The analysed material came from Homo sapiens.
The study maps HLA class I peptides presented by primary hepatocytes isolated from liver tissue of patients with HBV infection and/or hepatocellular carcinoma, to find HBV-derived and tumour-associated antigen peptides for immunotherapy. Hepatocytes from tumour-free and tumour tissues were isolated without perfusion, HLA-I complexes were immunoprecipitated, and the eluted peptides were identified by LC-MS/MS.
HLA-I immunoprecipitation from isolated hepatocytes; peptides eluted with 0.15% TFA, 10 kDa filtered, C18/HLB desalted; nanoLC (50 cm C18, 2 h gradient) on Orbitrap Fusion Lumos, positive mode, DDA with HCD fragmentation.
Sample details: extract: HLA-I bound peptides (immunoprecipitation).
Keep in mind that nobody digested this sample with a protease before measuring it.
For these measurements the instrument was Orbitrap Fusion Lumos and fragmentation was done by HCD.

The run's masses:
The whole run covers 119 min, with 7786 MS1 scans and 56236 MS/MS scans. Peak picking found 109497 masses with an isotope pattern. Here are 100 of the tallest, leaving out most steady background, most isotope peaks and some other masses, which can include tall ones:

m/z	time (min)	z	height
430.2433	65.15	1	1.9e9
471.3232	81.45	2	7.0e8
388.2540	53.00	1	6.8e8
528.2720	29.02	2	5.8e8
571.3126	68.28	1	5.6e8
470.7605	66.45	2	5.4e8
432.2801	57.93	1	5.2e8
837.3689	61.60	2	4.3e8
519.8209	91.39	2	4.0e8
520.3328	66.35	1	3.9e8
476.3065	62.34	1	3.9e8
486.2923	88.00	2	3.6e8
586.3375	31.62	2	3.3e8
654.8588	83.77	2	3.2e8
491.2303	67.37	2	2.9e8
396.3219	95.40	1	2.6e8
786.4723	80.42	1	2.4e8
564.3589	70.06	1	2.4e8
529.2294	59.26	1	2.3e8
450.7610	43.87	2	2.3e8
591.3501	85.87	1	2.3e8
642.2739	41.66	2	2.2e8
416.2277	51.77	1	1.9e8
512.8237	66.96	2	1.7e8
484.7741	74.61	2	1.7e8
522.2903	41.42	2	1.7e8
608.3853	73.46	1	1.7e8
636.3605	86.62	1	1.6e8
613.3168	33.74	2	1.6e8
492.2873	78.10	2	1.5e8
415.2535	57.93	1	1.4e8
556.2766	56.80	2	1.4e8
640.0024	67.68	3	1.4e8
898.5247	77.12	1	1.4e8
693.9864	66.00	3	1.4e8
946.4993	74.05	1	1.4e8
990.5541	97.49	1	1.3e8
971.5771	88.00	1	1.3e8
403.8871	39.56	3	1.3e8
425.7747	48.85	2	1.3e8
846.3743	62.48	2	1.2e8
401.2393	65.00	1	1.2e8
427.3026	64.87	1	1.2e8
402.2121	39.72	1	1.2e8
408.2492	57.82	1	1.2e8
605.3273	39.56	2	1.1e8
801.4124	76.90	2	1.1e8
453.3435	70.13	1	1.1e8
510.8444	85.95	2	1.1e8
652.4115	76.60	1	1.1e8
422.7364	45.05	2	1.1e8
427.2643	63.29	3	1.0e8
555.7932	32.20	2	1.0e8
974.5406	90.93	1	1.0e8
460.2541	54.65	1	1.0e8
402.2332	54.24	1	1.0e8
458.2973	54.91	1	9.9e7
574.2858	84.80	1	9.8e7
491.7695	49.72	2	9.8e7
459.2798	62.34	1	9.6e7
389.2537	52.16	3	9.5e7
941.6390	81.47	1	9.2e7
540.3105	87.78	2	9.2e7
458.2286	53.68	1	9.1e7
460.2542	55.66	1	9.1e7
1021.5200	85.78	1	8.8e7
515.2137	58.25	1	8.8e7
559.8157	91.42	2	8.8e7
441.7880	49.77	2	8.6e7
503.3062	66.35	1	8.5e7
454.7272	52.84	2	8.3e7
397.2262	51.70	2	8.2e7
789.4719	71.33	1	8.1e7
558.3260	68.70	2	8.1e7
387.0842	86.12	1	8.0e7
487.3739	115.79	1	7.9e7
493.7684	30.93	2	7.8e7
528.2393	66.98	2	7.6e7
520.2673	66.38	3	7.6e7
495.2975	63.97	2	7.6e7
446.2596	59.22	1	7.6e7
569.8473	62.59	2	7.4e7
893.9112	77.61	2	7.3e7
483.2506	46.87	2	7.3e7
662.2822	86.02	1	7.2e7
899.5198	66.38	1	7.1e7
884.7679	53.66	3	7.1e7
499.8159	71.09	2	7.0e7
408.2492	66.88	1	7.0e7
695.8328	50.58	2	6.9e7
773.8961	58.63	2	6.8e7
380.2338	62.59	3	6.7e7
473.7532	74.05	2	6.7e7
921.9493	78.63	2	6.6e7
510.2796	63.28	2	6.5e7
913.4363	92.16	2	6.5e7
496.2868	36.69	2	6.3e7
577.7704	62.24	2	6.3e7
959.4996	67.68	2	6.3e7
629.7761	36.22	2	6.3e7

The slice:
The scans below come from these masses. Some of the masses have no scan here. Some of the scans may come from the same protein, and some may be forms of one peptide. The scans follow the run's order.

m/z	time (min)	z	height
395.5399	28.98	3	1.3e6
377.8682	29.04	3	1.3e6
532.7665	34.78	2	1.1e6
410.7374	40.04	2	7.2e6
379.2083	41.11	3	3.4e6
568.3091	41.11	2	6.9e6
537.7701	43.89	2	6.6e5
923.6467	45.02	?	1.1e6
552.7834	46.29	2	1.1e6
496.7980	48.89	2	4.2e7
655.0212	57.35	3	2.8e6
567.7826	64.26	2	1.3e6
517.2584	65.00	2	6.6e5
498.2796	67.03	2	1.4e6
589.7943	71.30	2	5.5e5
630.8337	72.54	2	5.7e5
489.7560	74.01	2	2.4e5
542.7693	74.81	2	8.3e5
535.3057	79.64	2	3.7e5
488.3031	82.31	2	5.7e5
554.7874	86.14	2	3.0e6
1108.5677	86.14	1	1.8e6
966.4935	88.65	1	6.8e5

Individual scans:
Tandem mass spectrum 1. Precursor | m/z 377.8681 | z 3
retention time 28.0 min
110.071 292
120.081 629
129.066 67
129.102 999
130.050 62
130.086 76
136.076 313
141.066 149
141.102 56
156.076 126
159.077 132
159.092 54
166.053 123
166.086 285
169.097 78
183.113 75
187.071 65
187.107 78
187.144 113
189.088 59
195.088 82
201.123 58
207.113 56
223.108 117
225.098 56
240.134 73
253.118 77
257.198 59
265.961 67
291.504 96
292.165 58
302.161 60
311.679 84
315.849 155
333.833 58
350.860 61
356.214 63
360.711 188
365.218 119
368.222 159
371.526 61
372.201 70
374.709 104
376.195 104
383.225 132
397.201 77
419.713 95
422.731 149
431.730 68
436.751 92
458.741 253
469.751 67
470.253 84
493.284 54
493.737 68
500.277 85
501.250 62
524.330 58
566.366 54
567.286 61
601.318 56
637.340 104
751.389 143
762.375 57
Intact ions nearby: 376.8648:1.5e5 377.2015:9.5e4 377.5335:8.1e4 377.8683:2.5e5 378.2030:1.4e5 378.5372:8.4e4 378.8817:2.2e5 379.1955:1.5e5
Best hit: no peptide assigned

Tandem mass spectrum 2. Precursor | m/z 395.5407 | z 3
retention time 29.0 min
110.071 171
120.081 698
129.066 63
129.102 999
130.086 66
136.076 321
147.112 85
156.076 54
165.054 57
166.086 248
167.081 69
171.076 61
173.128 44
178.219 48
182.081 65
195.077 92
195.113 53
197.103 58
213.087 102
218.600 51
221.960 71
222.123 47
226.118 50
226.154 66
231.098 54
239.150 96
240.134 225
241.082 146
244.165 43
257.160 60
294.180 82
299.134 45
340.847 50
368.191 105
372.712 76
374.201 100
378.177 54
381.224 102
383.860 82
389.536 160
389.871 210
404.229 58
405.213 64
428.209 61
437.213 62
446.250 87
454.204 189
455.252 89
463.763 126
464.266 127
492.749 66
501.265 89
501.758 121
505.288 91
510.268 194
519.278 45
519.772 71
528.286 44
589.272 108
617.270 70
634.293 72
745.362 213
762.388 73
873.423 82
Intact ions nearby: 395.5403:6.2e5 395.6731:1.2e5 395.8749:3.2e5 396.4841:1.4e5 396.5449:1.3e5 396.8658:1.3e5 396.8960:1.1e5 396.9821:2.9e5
Best hit: EEGRYKQKF
Confidence: 99%
Source protein: Complement C1q subcomponent subunit C (C1QC, P02747)
Fragment assignments: 166.086 (y1), 294.180 (y2), 463.763 (y7^2), 528.286 (y8^2), 510.268 (b8^2), 404.229 (y3-18), 405.213 (y3-17), 455.252 (y7-17^2), 519.278 (y8-18^2), 519.772 (y8-17^2), 241.082 (b2-18), 454.204 (b4-18), 617.270 (b5-18), 745.362 (b6-18), 873.423 (b7-18), 437.213 (b7-18^2), 501.265 (b8-18^2), 501.758 (b8-17^2), 231.098 (a2), 389.536 (parent-18^3), 257.160 (internal KQ), 505.288 (internal GRYK), 120.081 (imm. F), 136.076 (imm. Y), 389.871 (parent-18^3+i), 464.266 (y7^2+i)

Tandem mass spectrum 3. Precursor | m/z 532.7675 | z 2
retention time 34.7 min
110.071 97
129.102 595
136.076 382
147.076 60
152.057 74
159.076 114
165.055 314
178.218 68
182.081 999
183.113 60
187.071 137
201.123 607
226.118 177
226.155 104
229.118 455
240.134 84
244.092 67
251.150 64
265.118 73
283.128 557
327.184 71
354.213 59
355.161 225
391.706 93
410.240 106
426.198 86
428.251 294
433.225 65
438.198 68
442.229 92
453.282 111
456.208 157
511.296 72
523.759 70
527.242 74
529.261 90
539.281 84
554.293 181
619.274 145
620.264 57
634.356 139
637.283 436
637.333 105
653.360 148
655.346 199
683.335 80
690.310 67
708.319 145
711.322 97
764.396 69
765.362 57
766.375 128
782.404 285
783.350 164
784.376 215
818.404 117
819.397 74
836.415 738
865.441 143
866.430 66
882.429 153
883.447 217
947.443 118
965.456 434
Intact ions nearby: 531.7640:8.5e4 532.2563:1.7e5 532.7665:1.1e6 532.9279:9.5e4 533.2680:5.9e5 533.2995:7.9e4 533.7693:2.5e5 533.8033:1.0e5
Best hit: VEKAPQETY
Confidence: 99%
Source protein: 26S proteasome regulatory subunit 4 (PSMC1, P62191)
Fragment assignments: 182.081 (y1), 283.128 (y2), 637.283 (y5), 708.319 (y6), 836.415 (y7), 965.456 (y8), 229.118 (b2), 428.251 (b4), 653.360 (b6), 327.184 (b6^2), 782.404 (b7), 391.706 (b7^2), 883.447 (b8), 442.229 (b8^2), 265.118 (y2-18), 619.274 (y5-18), 690.310 (y6-18), 818.404 (y7-18), 947.443 (y8-18), 410.240 (b4-18), 764.396 (b7-18), 865.441 (b8-18), 866.430 (b8-17), 433.225 (b8-18^2), 201.123 (a2), 523.759 (parent-18^2), 226.118 (internal PQ), 355.161 (internal PQE), 426.198 (internal APQE), 456.208 (internal PQET), 136.076 (imm. Y)

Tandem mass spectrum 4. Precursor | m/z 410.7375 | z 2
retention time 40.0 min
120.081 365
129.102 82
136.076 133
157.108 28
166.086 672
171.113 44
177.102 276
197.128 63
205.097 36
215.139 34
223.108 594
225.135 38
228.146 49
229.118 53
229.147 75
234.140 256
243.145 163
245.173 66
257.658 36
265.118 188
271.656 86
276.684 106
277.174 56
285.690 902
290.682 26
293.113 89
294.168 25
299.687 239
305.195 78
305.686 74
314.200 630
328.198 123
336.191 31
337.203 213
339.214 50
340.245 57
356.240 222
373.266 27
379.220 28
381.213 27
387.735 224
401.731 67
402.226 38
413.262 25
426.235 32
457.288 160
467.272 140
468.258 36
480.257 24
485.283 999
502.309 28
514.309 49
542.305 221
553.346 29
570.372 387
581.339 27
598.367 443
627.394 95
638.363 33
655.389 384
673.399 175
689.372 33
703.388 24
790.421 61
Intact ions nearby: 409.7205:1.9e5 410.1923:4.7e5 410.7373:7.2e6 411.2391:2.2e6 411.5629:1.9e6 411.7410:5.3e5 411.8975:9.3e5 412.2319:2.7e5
Best hit: RAKEIGF
Confidence: 75%
Lower-ranked matches: another sequence or form (25%)
Fragment assignments: 166.086 (y1), 223.108 (y2), 336.191 (y3), 228.146 (b2), 356.240 (b3), 485.283 (b4), 243.145 (b4^2), 598.367 (b5), 299.687 (b5^2), 655.389 (b6), 328.198 (b6^2), 205.097 (y2-18), 339.214 (b3-17), 467.272 (b4-18), 468.258 (b4-17), 234.140 (b4-18^2), 581.339 (b5-17), 290.682 (b5-18^2), 638.363 (b6-17), 457.288 (a4), 570.372 (a5), 627.394 (a6), 401.731 (parent-18^2), 402.226 (parent-17^2), 171.113 (internal IG), 120.081 (imm. F)

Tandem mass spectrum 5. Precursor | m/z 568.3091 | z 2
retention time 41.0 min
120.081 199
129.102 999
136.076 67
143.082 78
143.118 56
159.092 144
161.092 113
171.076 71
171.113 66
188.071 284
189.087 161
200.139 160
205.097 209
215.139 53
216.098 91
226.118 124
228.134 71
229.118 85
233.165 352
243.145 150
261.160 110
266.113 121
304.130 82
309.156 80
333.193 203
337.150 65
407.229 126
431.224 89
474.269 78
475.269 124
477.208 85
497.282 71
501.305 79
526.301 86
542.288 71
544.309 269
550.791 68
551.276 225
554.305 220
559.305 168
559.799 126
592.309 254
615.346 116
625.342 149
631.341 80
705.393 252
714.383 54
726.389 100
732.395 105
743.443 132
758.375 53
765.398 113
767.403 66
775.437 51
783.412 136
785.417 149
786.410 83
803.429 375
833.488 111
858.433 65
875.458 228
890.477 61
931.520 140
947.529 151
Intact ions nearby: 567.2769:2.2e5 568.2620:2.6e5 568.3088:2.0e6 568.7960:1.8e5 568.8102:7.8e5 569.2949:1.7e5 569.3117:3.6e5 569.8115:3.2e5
Best hit: STNKISTAKW
Confidence: 99%
Source protein: Interleukin-33 (IL33, O95760)
Fragment assignments: 205.097 (y1), 333.193 (y2), 592.309 (y5), 705.393 (y6), 833.488 (y7), 947.529 (y8), 474.269 (y8^2), 189.087 (b2), 431.224 (b4), 544.309 (b5), 631.341 (b6), 732.395 (b7), 803.429 (b8), 931.520 (b9), 171.076 (b2-18), 526.301 (b5-18), 714.383 (b7-18), 785.417 (b8-18), 161.092 (a2), 559.305 (parent-18^2), 559.799 (parent-17^2), 159.092 (imm. W)

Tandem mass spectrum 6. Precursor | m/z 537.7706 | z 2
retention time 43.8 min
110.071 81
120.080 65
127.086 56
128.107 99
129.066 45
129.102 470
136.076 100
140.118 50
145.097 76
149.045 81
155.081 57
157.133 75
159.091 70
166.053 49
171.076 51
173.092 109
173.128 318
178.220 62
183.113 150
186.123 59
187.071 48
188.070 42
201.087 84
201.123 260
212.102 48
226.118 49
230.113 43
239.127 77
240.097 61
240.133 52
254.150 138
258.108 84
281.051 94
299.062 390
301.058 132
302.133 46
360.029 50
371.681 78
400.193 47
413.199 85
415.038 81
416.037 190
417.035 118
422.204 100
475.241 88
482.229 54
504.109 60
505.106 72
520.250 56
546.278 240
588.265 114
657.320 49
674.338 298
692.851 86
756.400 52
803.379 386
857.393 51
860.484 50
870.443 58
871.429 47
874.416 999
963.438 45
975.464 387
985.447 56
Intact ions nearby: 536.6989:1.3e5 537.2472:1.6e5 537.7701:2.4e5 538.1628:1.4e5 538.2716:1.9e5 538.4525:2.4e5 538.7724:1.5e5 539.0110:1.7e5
Best hit: VTAEQARNW
Confidence: 99%
Source protein: Coagulation factor XII (F12, P00748)
Fragment assignments: 475.241 (y3), 546.278 (y4), 674.338 (y5), 803.379 (y6), 874.416 (y7), 975.464 (y8), 201.123 (b2), 756.400 (b7), 870.443 (b8), 857.393 (y7-17), 183.113 (b2-18), 254.150 (b3-18), 173.128 (a2), 145.097 (internal TA-28), 155.081 (internal TA-18), 173.092 (internal TA), 201.087 (internal AE), 230.113 (internal EQ-28), 240.097 (internal EQ-18), 258.108 (internal EQ), 302.133 (internal TAE), 159.091 (imm. W)

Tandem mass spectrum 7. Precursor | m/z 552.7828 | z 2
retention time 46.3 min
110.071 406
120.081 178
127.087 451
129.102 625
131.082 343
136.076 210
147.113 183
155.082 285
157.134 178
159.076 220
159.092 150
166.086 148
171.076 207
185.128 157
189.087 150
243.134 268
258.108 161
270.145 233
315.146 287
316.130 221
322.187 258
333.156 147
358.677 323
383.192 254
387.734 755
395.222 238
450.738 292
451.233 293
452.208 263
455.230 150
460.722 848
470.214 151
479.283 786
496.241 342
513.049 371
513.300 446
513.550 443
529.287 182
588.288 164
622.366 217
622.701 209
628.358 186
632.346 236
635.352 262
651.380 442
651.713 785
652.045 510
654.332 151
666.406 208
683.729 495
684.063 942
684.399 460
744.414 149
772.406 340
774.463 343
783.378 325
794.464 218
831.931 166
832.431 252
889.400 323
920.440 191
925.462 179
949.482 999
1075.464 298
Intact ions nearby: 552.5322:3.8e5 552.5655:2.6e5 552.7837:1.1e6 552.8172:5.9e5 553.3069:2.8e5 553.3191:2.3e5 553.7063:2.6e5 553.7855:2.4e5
Best hit: IAHELAHQW
Confidence: 99%
Source protein: Aminopeptidase N (ANPEP, P15144) (or a close relative)
Fragment assignments: 333.156 (y2), 470.214 (y3), 654.332 (y5), 783.378 (y6), 920.440 (y7), 460.722 (y7^2), 496.241 (y8^2), 185.128 (b2), 322.187 (b3), 451.233 (b4), 635.352 (b6), 772.406 (b7), 450.738 (b8^2), 315.146 (y2-18), 316.130 (y2-17), 452.208 (y7-17^2), 157.134 (a2), 744.414 (a7), 110.071 (imm. H), 159.092 (imm. W)

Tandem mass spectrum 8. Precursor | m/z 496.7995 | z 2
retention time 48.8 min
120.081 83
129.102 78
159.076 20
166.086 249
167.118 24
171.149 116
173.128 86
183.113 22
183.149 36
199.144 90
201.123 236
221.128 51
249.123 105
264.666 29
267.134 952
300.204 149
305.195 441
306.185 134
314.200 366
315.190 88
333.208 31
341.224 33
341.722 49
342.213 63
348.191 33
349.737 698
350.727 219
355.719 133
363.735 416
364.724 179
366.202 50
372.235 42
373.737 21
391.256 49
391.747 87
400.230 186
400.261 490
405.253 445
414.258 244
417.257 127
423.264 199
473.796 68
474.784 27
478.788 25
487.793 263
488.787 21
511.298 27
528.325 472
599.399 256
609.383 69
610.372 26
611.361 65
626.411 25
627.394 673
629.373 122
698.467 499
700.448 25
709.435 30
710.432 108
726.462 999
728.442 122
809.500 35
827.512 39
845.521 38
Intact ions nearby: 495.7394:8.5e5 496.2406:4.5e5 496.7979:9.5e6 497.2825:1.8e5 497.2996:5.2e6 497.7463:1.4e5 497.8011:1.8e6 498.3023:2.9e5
Best hit: RSGVKVVTF
Confidence: 99%
Source protein: Complement C1q subcomponent subunit C (C1QC, P02747)
Fragment assignments: 166.086 (y1), 267.134 (y2), 366.202 (y3), 400.230 (b4), 528.325 (b5), 264.666 (b5^2), 627.394 (b6), 314.200 (b6^2), 726.462 (b7), 363.735 (b7^2), 827.512 (b8), 414.258 (b8^2), 249.123 (y2-18), 348.191 (y3-18), 511.298 (b5-17), 609.383 (b6-18), 610.372 (b6-17), 305.195 (b6-18^2), 709.435 (b7-17), 809.500 (b8-18), 405.253 (b8-18^2), 372.235 (a4), 599.399 (a6), 698.467 (a7), 487.793 (parent-18^2), 171.149 (internal VV-28), 173.128 (internal VT-28), 183.113 (internal VT-18), 199.144 (internal VV), 201.123 (internal VT), 120.081 (imm. F)

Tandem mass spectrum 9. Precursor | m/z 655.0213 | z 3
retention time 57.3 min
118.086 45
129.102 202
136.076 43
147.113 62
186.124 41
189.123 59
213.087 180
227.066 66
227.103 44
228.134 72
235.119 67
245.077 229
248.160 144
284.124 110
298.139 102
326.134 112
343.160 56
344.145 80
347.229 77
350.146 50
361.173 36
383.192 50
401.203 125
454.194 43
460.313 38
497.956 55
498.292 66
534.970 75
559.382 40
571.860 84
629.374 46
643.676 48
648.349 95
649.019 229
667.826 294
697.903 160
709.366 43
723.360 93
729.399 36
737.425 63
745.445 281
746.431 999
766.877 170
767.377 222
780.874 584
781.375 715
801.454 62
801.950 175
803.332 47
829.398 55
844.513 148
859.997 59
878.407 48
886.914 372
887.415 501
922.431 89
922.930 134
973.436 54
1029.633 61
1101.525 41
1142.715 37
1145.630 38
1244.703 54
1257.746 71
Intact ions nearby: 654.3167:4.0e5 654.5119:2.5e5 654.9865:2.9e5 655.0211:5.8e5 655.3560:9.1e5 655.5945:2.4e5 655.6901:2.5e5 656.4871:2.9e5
Best hit: no peptide assigned

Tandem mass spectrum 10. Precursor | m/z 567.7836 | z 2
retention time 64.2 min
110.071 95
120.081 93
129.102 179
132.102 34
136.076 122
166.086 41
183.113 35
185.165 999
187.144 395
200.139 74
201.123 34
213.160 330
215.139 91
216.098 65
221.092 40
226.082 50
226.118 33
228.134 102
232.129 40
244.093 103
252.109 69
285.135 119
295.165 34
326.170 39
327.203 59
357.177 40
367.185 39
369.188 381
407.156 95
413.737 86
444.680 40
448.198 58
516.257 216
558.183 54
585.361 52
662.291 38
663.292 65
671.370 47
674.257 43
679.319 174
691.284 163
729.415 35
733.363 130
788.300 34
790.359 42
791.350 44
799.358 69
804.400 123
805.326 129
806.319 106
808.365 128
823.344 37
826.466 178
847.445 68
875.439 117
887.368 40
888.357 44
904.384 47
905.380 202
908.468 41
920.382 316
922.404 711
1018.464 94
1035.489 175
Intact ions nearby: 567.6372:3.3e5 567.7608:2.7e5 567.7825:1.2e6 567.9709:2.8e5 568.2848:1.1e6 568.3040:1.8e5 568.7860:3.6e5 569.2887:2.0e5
Best hit: VLNEYFHNV
Confidence: 99%
Source protein: AP-2 complex subunit sigma (AP2S1, P53680)
Fragment assignments: 232.129 (y2), 369.188 (y3), 516.257 (y4), 679.319 (y5), 808.365 (y6), 922.404 (y7), 1035.489 (y8), 213.160 (b2), 327.203 (b3), 662.291 (y5-17), 790.359 (y6-18), 905.380 (y7-17), 1018.464 (y8-17), 185.165 (a2), 200.139 (internal LN-28), 216.098 (internal NE-28), 226.082 (internal NE-18), 228.134 (internal LN), 244.093 (internal NE), 252.109 (internal HN), 285.135 (internal FH), 357.177 (internal LNE), 407.156 (internal NEY), 448.198 (internal YFH), 110.071 (imm. H), 120.081 (imm. F), 136.076 (imm. Y)

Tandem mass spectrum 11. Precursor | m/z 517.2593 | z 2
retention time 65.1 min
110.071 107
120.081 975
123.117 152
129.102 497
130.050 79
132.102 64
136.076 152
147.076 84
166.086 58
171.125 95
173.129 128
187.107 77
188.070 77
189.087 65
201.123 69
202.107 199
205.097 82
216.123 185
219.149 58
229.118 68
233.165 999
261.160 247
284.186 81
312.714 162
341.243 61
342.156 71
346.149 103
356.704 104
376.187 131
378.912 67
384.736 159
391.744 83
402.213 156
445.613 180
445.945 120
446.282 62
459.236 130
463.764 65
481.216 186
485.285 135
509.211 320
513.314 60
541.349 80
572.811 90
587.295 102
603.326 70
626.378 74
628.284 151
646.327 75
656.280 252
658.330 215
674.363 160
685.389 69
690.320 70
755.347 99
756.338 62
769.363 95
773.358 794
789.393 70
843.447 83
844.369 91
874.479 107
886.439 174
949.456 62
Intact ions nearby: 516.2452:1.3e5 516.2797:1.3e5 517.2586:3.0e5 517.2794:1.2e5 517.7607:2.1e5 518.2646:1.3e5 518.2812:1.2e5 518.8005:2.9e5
Best hit: FLDAQGHFV
Confidence: 99%
Source protein: Cytochrome P450 2D6 (CYP2D6, P10635) (or a close relative)
Fragment assignments: 402.213 (y3), 459.236 (y4), 587.295 (y5), 658.330 (y6), 773.358 (y7), 886.439 (y8), 261.160 (b2), 376.187 (b3), 769.363 (b7), 755.347 (y7-18), 756.338 (y7-17), 233.165 (a2), 201.123 (internal LD-28), 229.118 (internal LD), 342.156 (internal GHF), 110.071 (imm. H), 120.081 (imm. F)

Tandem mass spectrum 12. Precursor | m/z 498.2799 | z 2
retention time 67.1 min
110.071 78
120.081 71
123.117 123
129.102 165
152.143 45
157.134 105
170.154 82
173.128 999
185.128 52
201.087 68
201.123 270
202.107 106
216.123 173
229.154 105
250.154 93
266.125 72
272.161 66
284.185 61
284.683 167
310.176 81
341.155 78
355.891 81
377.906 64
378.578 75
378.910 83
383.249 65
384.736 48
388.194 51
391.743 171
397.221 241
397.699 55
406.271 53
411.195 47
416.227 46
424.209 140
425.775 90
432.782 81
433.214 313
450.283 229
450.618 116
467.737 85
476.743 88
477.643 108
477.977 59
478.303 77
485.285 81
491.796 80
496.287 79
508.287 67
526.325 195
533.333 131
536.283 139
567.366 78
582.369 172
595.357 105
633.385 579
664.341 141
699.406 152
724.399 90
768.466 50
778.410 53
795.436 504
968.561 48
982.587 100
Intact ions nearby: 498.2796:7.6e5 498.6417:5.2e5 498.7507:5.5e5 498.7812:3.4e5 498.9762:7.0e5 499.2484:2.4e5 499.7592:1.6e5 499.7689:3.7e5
Best hit: SIAEVVHQL
Confidence: 99%
Source protein: Cyclin-G-associated kinase (GAK, O14976)
Fragment assignments: 397.221 (y3), 496.287 (y4), 595.357 (y5), 724.399 (y6), 795.436 (y7), 201.123 (b2), 272.161 (b3), 778.410 (y7-17), 173.128 (a2), 110.071 (imm. H)

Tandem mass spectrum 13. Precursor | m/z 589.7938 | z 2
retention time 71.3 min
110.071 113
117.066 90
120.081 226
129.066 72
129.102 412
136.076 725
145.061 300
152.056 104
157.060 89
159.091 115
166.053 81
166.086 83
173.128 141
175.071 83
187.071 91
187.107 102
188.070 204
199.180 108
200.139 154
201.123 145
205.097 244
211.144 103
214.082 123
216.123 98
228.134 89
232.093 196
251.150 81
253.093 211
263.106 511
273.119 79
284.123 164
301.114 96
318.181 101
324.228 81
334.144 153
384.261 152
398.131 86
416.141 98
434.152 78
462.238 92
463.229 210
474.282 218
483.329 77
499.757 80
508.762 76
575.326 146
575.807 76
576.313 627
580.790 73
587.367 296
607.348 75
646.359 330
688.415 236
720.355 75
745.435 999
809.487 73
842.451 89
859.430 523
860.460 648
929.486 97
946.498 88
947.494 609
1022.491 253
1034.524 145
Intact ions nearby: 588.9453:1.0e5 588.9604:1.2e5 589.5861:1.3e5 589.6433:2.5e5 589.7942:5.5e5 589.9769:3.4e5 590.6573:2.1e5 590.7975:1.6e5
Best hit: SGSSDGTIRLW
Confidence: 99%
Source protein: WD repeat-containing protein 48 (WDR48, Q8TAF3)
Fragment assignments: 205.097 (y1), 318.181 (y2), 474.282 (y3), 587.367 (y4), 688.415 (y5), 745.435 (y6), 860.460 (y7), 947.494 (y8), 1034.524 (y9), 145.061 (b2), 232.093 (b3), 434.152 (b5), 842.451 (y7-18), 929.486 (y8-18), 508.762 (y9-18^2), 214.082 (b3-18), 301.114 (b4-18), 416.141 (b5-18), 117.066 (a2), 580.790 (parent-18^2), 159.091 (imm. W)

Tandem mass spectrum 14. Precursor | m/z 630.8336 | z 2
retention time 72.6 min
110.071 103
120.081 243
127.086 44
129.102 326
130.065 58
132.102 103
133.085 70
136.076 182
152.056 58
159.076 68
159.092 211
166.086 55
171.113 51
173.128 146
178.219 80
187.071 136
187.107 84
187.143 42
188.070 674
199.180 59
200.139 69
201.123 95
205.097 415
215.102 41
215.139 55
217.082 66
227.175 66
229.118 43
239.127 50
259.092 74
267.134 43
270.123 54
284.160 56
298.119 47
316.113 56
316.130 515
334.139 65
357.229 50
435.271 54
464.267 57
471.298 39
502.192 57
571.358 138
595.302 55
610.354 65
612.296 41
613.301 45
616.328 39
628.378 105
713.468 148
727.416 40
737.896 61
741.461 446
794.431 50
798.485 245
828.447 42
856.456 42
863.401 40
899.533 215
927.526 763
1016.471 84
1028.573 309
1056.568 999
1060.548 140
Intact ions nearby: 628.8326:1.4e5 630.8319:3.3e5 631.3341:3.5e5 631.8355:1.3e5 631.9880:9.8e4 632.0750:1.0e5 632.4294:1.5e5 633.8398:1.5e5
Best hit: TVRTLGLGEEW
Confidence: 99%
Source protein: Multifunctional procollagen lysine hydroxylase and glycosyltransferase LH3 (PLOD3, O60568)
Fragment assignments: 205.097 (y1), 334.139 (y2), 1060.548 (y9), 201.123 (b2), 357.229 (b3), 571.358 (b5), 628.378 (b6), 741.461 (b7), 798.485 (b8), 927.526 (b9), 464.267 (b9^2), 1056.568 (b10), 316.130 (y2-18), 502.192 (y4-18), 173.128 (a2), 713.468 (a7), 899.533 (a9), 1028.573 (a10), 159.076 (internal GE-28), 171.113 (internal LG), 187.071 (internal GE), 187.143 (internal TL-28), 215.139 (internal TL), 259.092 (internal EE), 316.113 (internal GEE), 159.092 (imm. W)

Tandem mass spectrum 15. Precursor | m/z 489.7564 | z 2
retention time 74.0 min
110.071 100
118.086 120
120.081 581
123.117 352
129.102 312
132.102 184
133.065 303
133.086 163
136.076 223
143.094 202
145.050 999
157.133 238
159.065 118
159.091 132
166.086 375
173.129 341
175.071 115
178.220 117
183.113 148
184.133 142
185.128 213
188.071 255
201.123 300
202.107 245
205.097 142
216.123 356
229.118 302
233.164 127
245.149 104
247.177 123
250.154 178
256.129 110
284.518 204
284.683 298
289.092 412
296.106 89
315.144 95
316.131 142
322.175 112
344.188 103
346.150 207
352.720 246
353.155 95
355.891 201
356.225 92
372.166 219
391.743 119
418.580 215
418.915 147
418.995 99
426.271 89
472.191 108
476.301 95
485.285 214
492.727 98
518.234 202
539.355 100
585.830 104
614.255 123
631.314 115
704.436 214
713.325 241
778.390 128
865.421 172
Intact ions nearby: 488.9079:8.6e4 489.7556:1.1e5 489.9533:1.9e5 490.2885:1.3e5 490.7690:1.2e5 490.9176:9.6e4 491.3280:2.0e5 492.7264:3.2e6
Best hit: LSFIGSHAF
Confidence: 99%
Source protein: Ganglioside-induced differentiation-associated protein 2 (GDAP2, Q9NXN4)
Fragment assignments: 166.086 (y1), 518.234 (y5), 631.314 (y6), 778.390 (y7), 865.421 (y8), 201.123 (b2), 183.113 (b2-18), 173.129 (a2), 110.071 (imm. H), 120.081 (imm. F)

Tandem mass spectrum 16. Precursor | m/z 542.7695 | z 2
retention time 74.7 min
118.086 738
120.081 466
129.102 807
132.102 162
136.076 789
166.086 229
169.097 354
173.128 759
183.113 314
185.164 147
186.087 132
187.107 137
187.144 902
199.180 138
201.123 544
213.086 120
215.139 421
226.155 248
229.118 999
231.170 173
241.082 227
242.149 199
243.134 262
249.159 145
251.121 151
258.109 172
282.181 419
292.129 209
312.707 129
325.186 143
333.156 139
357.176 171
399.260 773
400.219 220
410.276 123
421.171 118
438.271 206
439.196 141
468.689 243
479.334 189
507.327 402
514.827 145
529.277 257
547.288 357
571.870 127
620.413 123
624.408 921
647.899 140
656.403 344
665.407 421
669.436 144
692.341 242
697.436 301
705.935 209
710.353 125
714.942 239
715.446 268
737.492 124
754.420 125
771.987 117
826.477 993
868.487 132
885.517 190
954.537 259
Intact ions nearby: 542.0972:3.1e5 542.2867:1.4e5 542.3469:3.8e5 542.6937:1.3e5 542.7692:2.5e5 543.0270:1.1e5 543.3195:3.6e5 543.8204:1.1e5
Best hit: TLGQFYQEV
Confidence: 99%
Source protein: Inter-alpha-trypsin inhibitor heavy chain H4 (ITIH4, Q14624)
Fragment assignments: 118.086 (y1), 215.139 (b2), 400.219 (b4), 547.288 (b5), 710.353 (b6), 229.118 (y2-18), 357.176 (y3-18), 529.277 (b5-18), 692.341 (b6-18), 187.144 (a2), 333.156 (internal GQF), 421.171 (internal YQE), 439.196 (internal QFY), 120.081 (imm. F), 136.076 (imm. Y)
Probable second peptide in the scan: SLIRNLEQL (2+), giving 132.102 (y1), 201.123 (b2), 697.436 (b6), 826.477 (b7), 885.517 (y7), 954.537 (b8)

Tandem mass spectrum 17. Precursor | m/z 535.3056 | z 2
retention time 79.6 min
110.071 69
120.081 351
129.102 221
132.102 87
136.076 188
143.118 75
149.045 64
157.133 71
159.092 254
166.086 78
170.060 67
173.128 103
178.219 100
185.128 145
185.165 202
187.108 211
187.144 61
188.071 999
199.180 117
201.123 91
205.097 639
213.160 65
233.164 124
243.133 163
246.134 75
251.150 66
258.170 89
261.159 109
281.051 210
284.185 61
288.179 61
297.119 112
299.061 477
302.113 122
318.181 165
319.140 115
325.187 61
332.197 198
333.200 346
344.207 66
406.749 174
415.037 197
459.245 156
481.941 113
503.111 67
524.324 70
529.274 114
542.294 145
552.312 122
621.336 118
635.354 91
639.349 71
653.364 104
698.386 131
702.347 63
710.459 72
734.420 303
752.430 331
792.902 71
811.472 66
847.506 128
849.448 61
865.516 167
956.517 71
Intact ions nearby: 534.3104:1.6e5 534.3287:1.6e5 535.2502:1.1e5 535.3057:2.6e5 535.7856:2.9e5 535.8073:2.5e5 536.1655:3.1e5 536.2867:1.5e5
Best hit: LSTLHTVLW
Confidence: 95%
Source protein: Cyclin-G-associated kinase (GAK, O14976)
Fragment assignments: 205.097 (y1), 318.181 (y2), 956.517 (y8), 201.123 (b2), 552.312 (b5), 653.364 (b6), 752.430 (b7), 865.516 (b8), 635.354 (b6-18), 734.420 (b7-18), 847.506 (b8-18), 173.128 (a2), 110.071 (imm. H), 159.092 (imm. W)

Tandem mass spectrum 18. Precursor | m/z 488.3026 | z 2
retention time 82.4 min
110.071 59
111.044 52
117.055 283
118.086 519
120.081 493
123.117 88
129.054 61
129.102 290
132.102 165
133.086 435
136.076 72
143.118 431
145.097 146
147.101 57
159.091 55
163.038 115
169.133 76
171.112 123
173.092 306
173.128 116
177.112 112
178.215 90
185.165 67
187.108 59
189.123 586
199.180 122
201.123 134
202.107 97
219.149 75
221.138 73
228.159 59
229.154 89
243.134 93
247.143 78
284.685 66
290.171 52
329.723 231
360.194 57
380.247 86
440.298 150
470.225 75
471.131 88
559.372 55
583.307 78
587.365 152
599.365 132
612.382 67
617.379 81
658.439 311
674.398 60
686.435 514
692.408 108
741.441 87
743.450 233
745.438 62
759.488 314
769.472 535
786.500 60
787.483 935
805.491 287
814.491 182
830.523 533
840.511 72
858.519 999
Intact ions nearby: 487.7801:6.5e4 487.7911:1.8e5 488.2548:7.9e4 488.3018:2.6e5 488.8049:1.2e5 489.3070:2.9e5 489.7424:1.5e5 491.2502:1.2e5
Best hit: GLLRFVTAV
Confidence: 99%
Source protein: Neuropilin-1 (NRP1, O14786)
Fragment assignments: 118.086 (y1), 189.123 (y2), 290.171 (y3), 692.408 (y6), 805.491 (y7), 171.112 (b2), 440.298 (b4), 587.365 (b5), 686.435 (b6), 787.483 (b7), 858.519 (b8), 674.398 (y6-18), 769.472 (b7-18), 840.511 (b8-18), 143.118 (a2), 559.372 (a5), 658.439 (a6), 759.488 (a7), 830.523 (a8), 145.097 (internal TA-28), 173.092 (internal TA), 173.128 (internal VT-28), 201.123 (internal VT), 219.149 (internal FV-28), 247.143 (internal FV), 120.081 (imm. F)

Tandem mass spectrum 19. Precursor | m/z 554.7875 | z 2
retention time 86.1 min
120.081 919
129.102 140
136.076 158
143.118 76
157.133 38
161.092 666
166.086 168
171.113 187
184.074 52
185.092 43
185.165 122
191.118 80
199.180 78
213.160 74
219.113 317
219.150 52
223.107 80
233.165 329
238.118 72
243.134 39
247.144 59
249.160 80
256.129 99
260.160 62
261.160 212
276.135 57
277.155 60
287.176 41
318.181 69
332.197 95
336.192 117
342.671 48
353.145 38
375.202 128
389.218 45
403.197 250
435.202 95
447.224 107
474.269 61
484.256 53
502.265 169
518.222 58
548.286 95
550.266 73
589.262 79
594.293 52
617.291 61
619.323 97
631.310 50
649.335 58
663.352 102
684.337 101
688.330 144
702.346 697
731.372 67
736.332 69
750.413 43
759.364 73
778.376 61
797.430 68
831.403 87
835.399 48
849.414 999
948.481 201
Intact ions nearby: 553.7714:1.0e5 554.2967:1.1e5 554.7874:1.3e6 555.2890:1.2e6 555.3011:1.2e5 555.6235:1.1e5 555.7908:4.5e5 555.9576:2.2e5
Best hit: FLADPSAFVAA
Confidence: 99%
Source protein: Putative ribosomal protein uL10-like (RPLP0P6, Q8NHW5) (or a close relative)
Fragment assignments: 161.092 (y2), 260.160 (y3), 261.160 (b2), 332.197 (b3), 447.224 (b4), 631.310 (b6), 702.346 (b7), 849.414 (b8), 948.481 (b9), 389.218 (y4-18), 759.364 (y8-18), 684.337 (b7-18), 831.403 (b8-18), 233.165 (a2), 143.118 (internal VA-28), 171.113 (internal VA), 185.092 (internal PS), 191.118 (internal AF-28), 219.113 (internal AF), 219.150 (internal FV-28), 238.118 (internal PSA-18), 247.144 (internal FV), 256.129 (internal PSA), 318.181 (internal AFV), 403.197 (internal PSAF), 502.265 (internal PSAFV), 120.081 (imm. F)

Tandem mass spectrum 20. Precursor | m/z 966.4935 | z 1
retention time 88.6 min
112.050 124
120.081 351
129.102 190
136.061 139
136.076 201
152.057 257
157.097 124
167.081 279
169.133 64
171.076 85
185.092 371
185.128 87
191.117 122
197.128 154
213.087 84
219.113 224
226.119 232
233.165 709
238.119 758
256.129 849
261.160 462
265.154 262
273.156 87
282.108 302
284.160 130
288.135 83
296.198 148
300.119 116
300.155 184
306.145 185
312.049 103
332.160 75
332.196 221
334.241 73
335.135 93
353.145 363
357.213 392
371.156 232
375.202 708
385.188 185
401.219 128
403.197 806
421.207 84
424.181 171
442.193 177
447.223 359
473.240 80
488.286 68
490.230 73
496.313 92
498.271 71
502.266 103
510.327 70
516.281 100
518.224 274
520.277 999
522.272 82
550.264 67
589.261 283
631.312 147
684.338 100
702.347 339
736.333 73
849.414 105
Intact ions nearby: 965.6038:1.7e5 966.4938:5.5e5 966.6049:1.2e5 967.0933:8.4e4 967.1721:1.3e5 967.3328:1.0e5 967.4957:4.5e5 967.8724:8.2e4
Against scan 19, this peptide measures about 142.07 Da lighter. The peaks in common include scan 19's b2, b3, b4, b6, b7 and b8.
Best hit: FLADPSAFV
Confidence: 90%
Source protein: Putative ribosomal protein uL10-like (RPLP0P6, Q8NHW5) (or a close relative)
Fragment assignments: 265.154 (y2), 520.277 (y5), 261.160 (b2), 332.196 (b3), 447.223 (b4), 631.312 (b6), 702.347 (b7), 849.414 (b8), 502.266 (y5-18), 684.338 (b7-18), 233.165 (a2), 238.119 (internal PSA-18), 256.129 (internal PSA), 282.108 (internal DPS-18), 288.135 (internal SAF-18), 300.119 (internal DPS), 300.155 (internal LAD), 306.145 (internal SAF), 371.156 (internal ADPS), 403.197 (internal PSAF), 120.081 (imm. F)

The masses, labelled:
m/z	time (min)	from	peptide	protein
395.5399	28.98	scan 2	EEGRYKQKF	C1QC
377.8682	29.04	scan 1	unknown	-
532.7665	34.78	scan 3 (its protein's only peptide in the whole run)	VEKAPQETY	PSMC1 (rests on one peptide)
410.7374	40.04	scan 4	RAKEIGF (uncertain)	-
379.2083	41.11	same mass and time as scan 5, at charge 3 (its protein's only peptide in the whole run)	STNKISTAKW	IL33 (rests on one peptide)
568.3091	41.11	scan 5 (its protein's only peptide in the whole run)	STNKISTAKW	IL33 (rests on one peptide)
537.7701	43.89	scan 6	VTAEQARNW	F12
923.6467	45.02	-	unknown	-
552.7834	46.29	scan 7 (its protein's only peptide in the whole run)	IAHELAHQW	ANPEP (or a close relative) (rests on one peptide)
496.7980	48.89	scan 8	RSGVKVVTF	C1QC
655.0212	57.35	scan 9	unknown	-
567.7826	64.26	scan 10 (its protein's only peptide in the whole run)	VLNEYFHNV	AP2S1 (rests on one peptide)
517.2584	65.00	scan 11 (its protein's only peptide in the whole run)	FLDAQGHFV	CYP2D6 (or a close relative) (rests on one peptide)
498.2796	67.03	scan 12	SIAEVVHQL	GAK
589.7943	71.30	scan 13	SGSSDGTIRLW	WDR48
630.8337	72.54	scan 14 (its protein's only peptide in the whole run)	TVRTLGLGEEW	PLOD3 (rests on one peptide)
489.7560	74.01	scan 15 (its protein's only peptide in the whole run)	LSFIGSHAF	GDAP2 (rests on one peptide)
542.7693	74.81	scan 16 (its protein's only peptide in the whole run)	TLGQFYQEV	ITIH4 (rests on one peptide)
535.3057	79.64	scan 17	LSTLHTVLW	GAK
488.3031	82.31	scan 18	GLLRFVTAV	NRP1
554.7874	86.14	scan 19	FLADPSAFVAA	RPLP0P6 (or a close relative)
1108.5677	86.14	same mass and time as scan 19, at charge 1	FLADPSAFVAA	RPLP0P6 (or a close relative)
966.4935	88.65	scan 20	FLADPSAFV	RPLP0P6 (or a close relative)

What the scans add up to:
- Scans 2 and 8: 2 peptides of Complement C1q subcomponent subunit C (C1QC, P02747). These scans cover residues 110-118 and 184-192 of its 245 residues.
- Scans 12 and 17: 2 peptides of Cyclin-G-associated kinase (GAK, O14976). These scans cover residues 305-313 and 1235-1243 of its 1311 residues.
- Scans 19 and 20: 2 peptides of Putative ribosomal protein uL10-like (RPLP0P6, Q8NHW5). These scans cover residues 268-278 of its 317 residues. Each could also come from a close relative.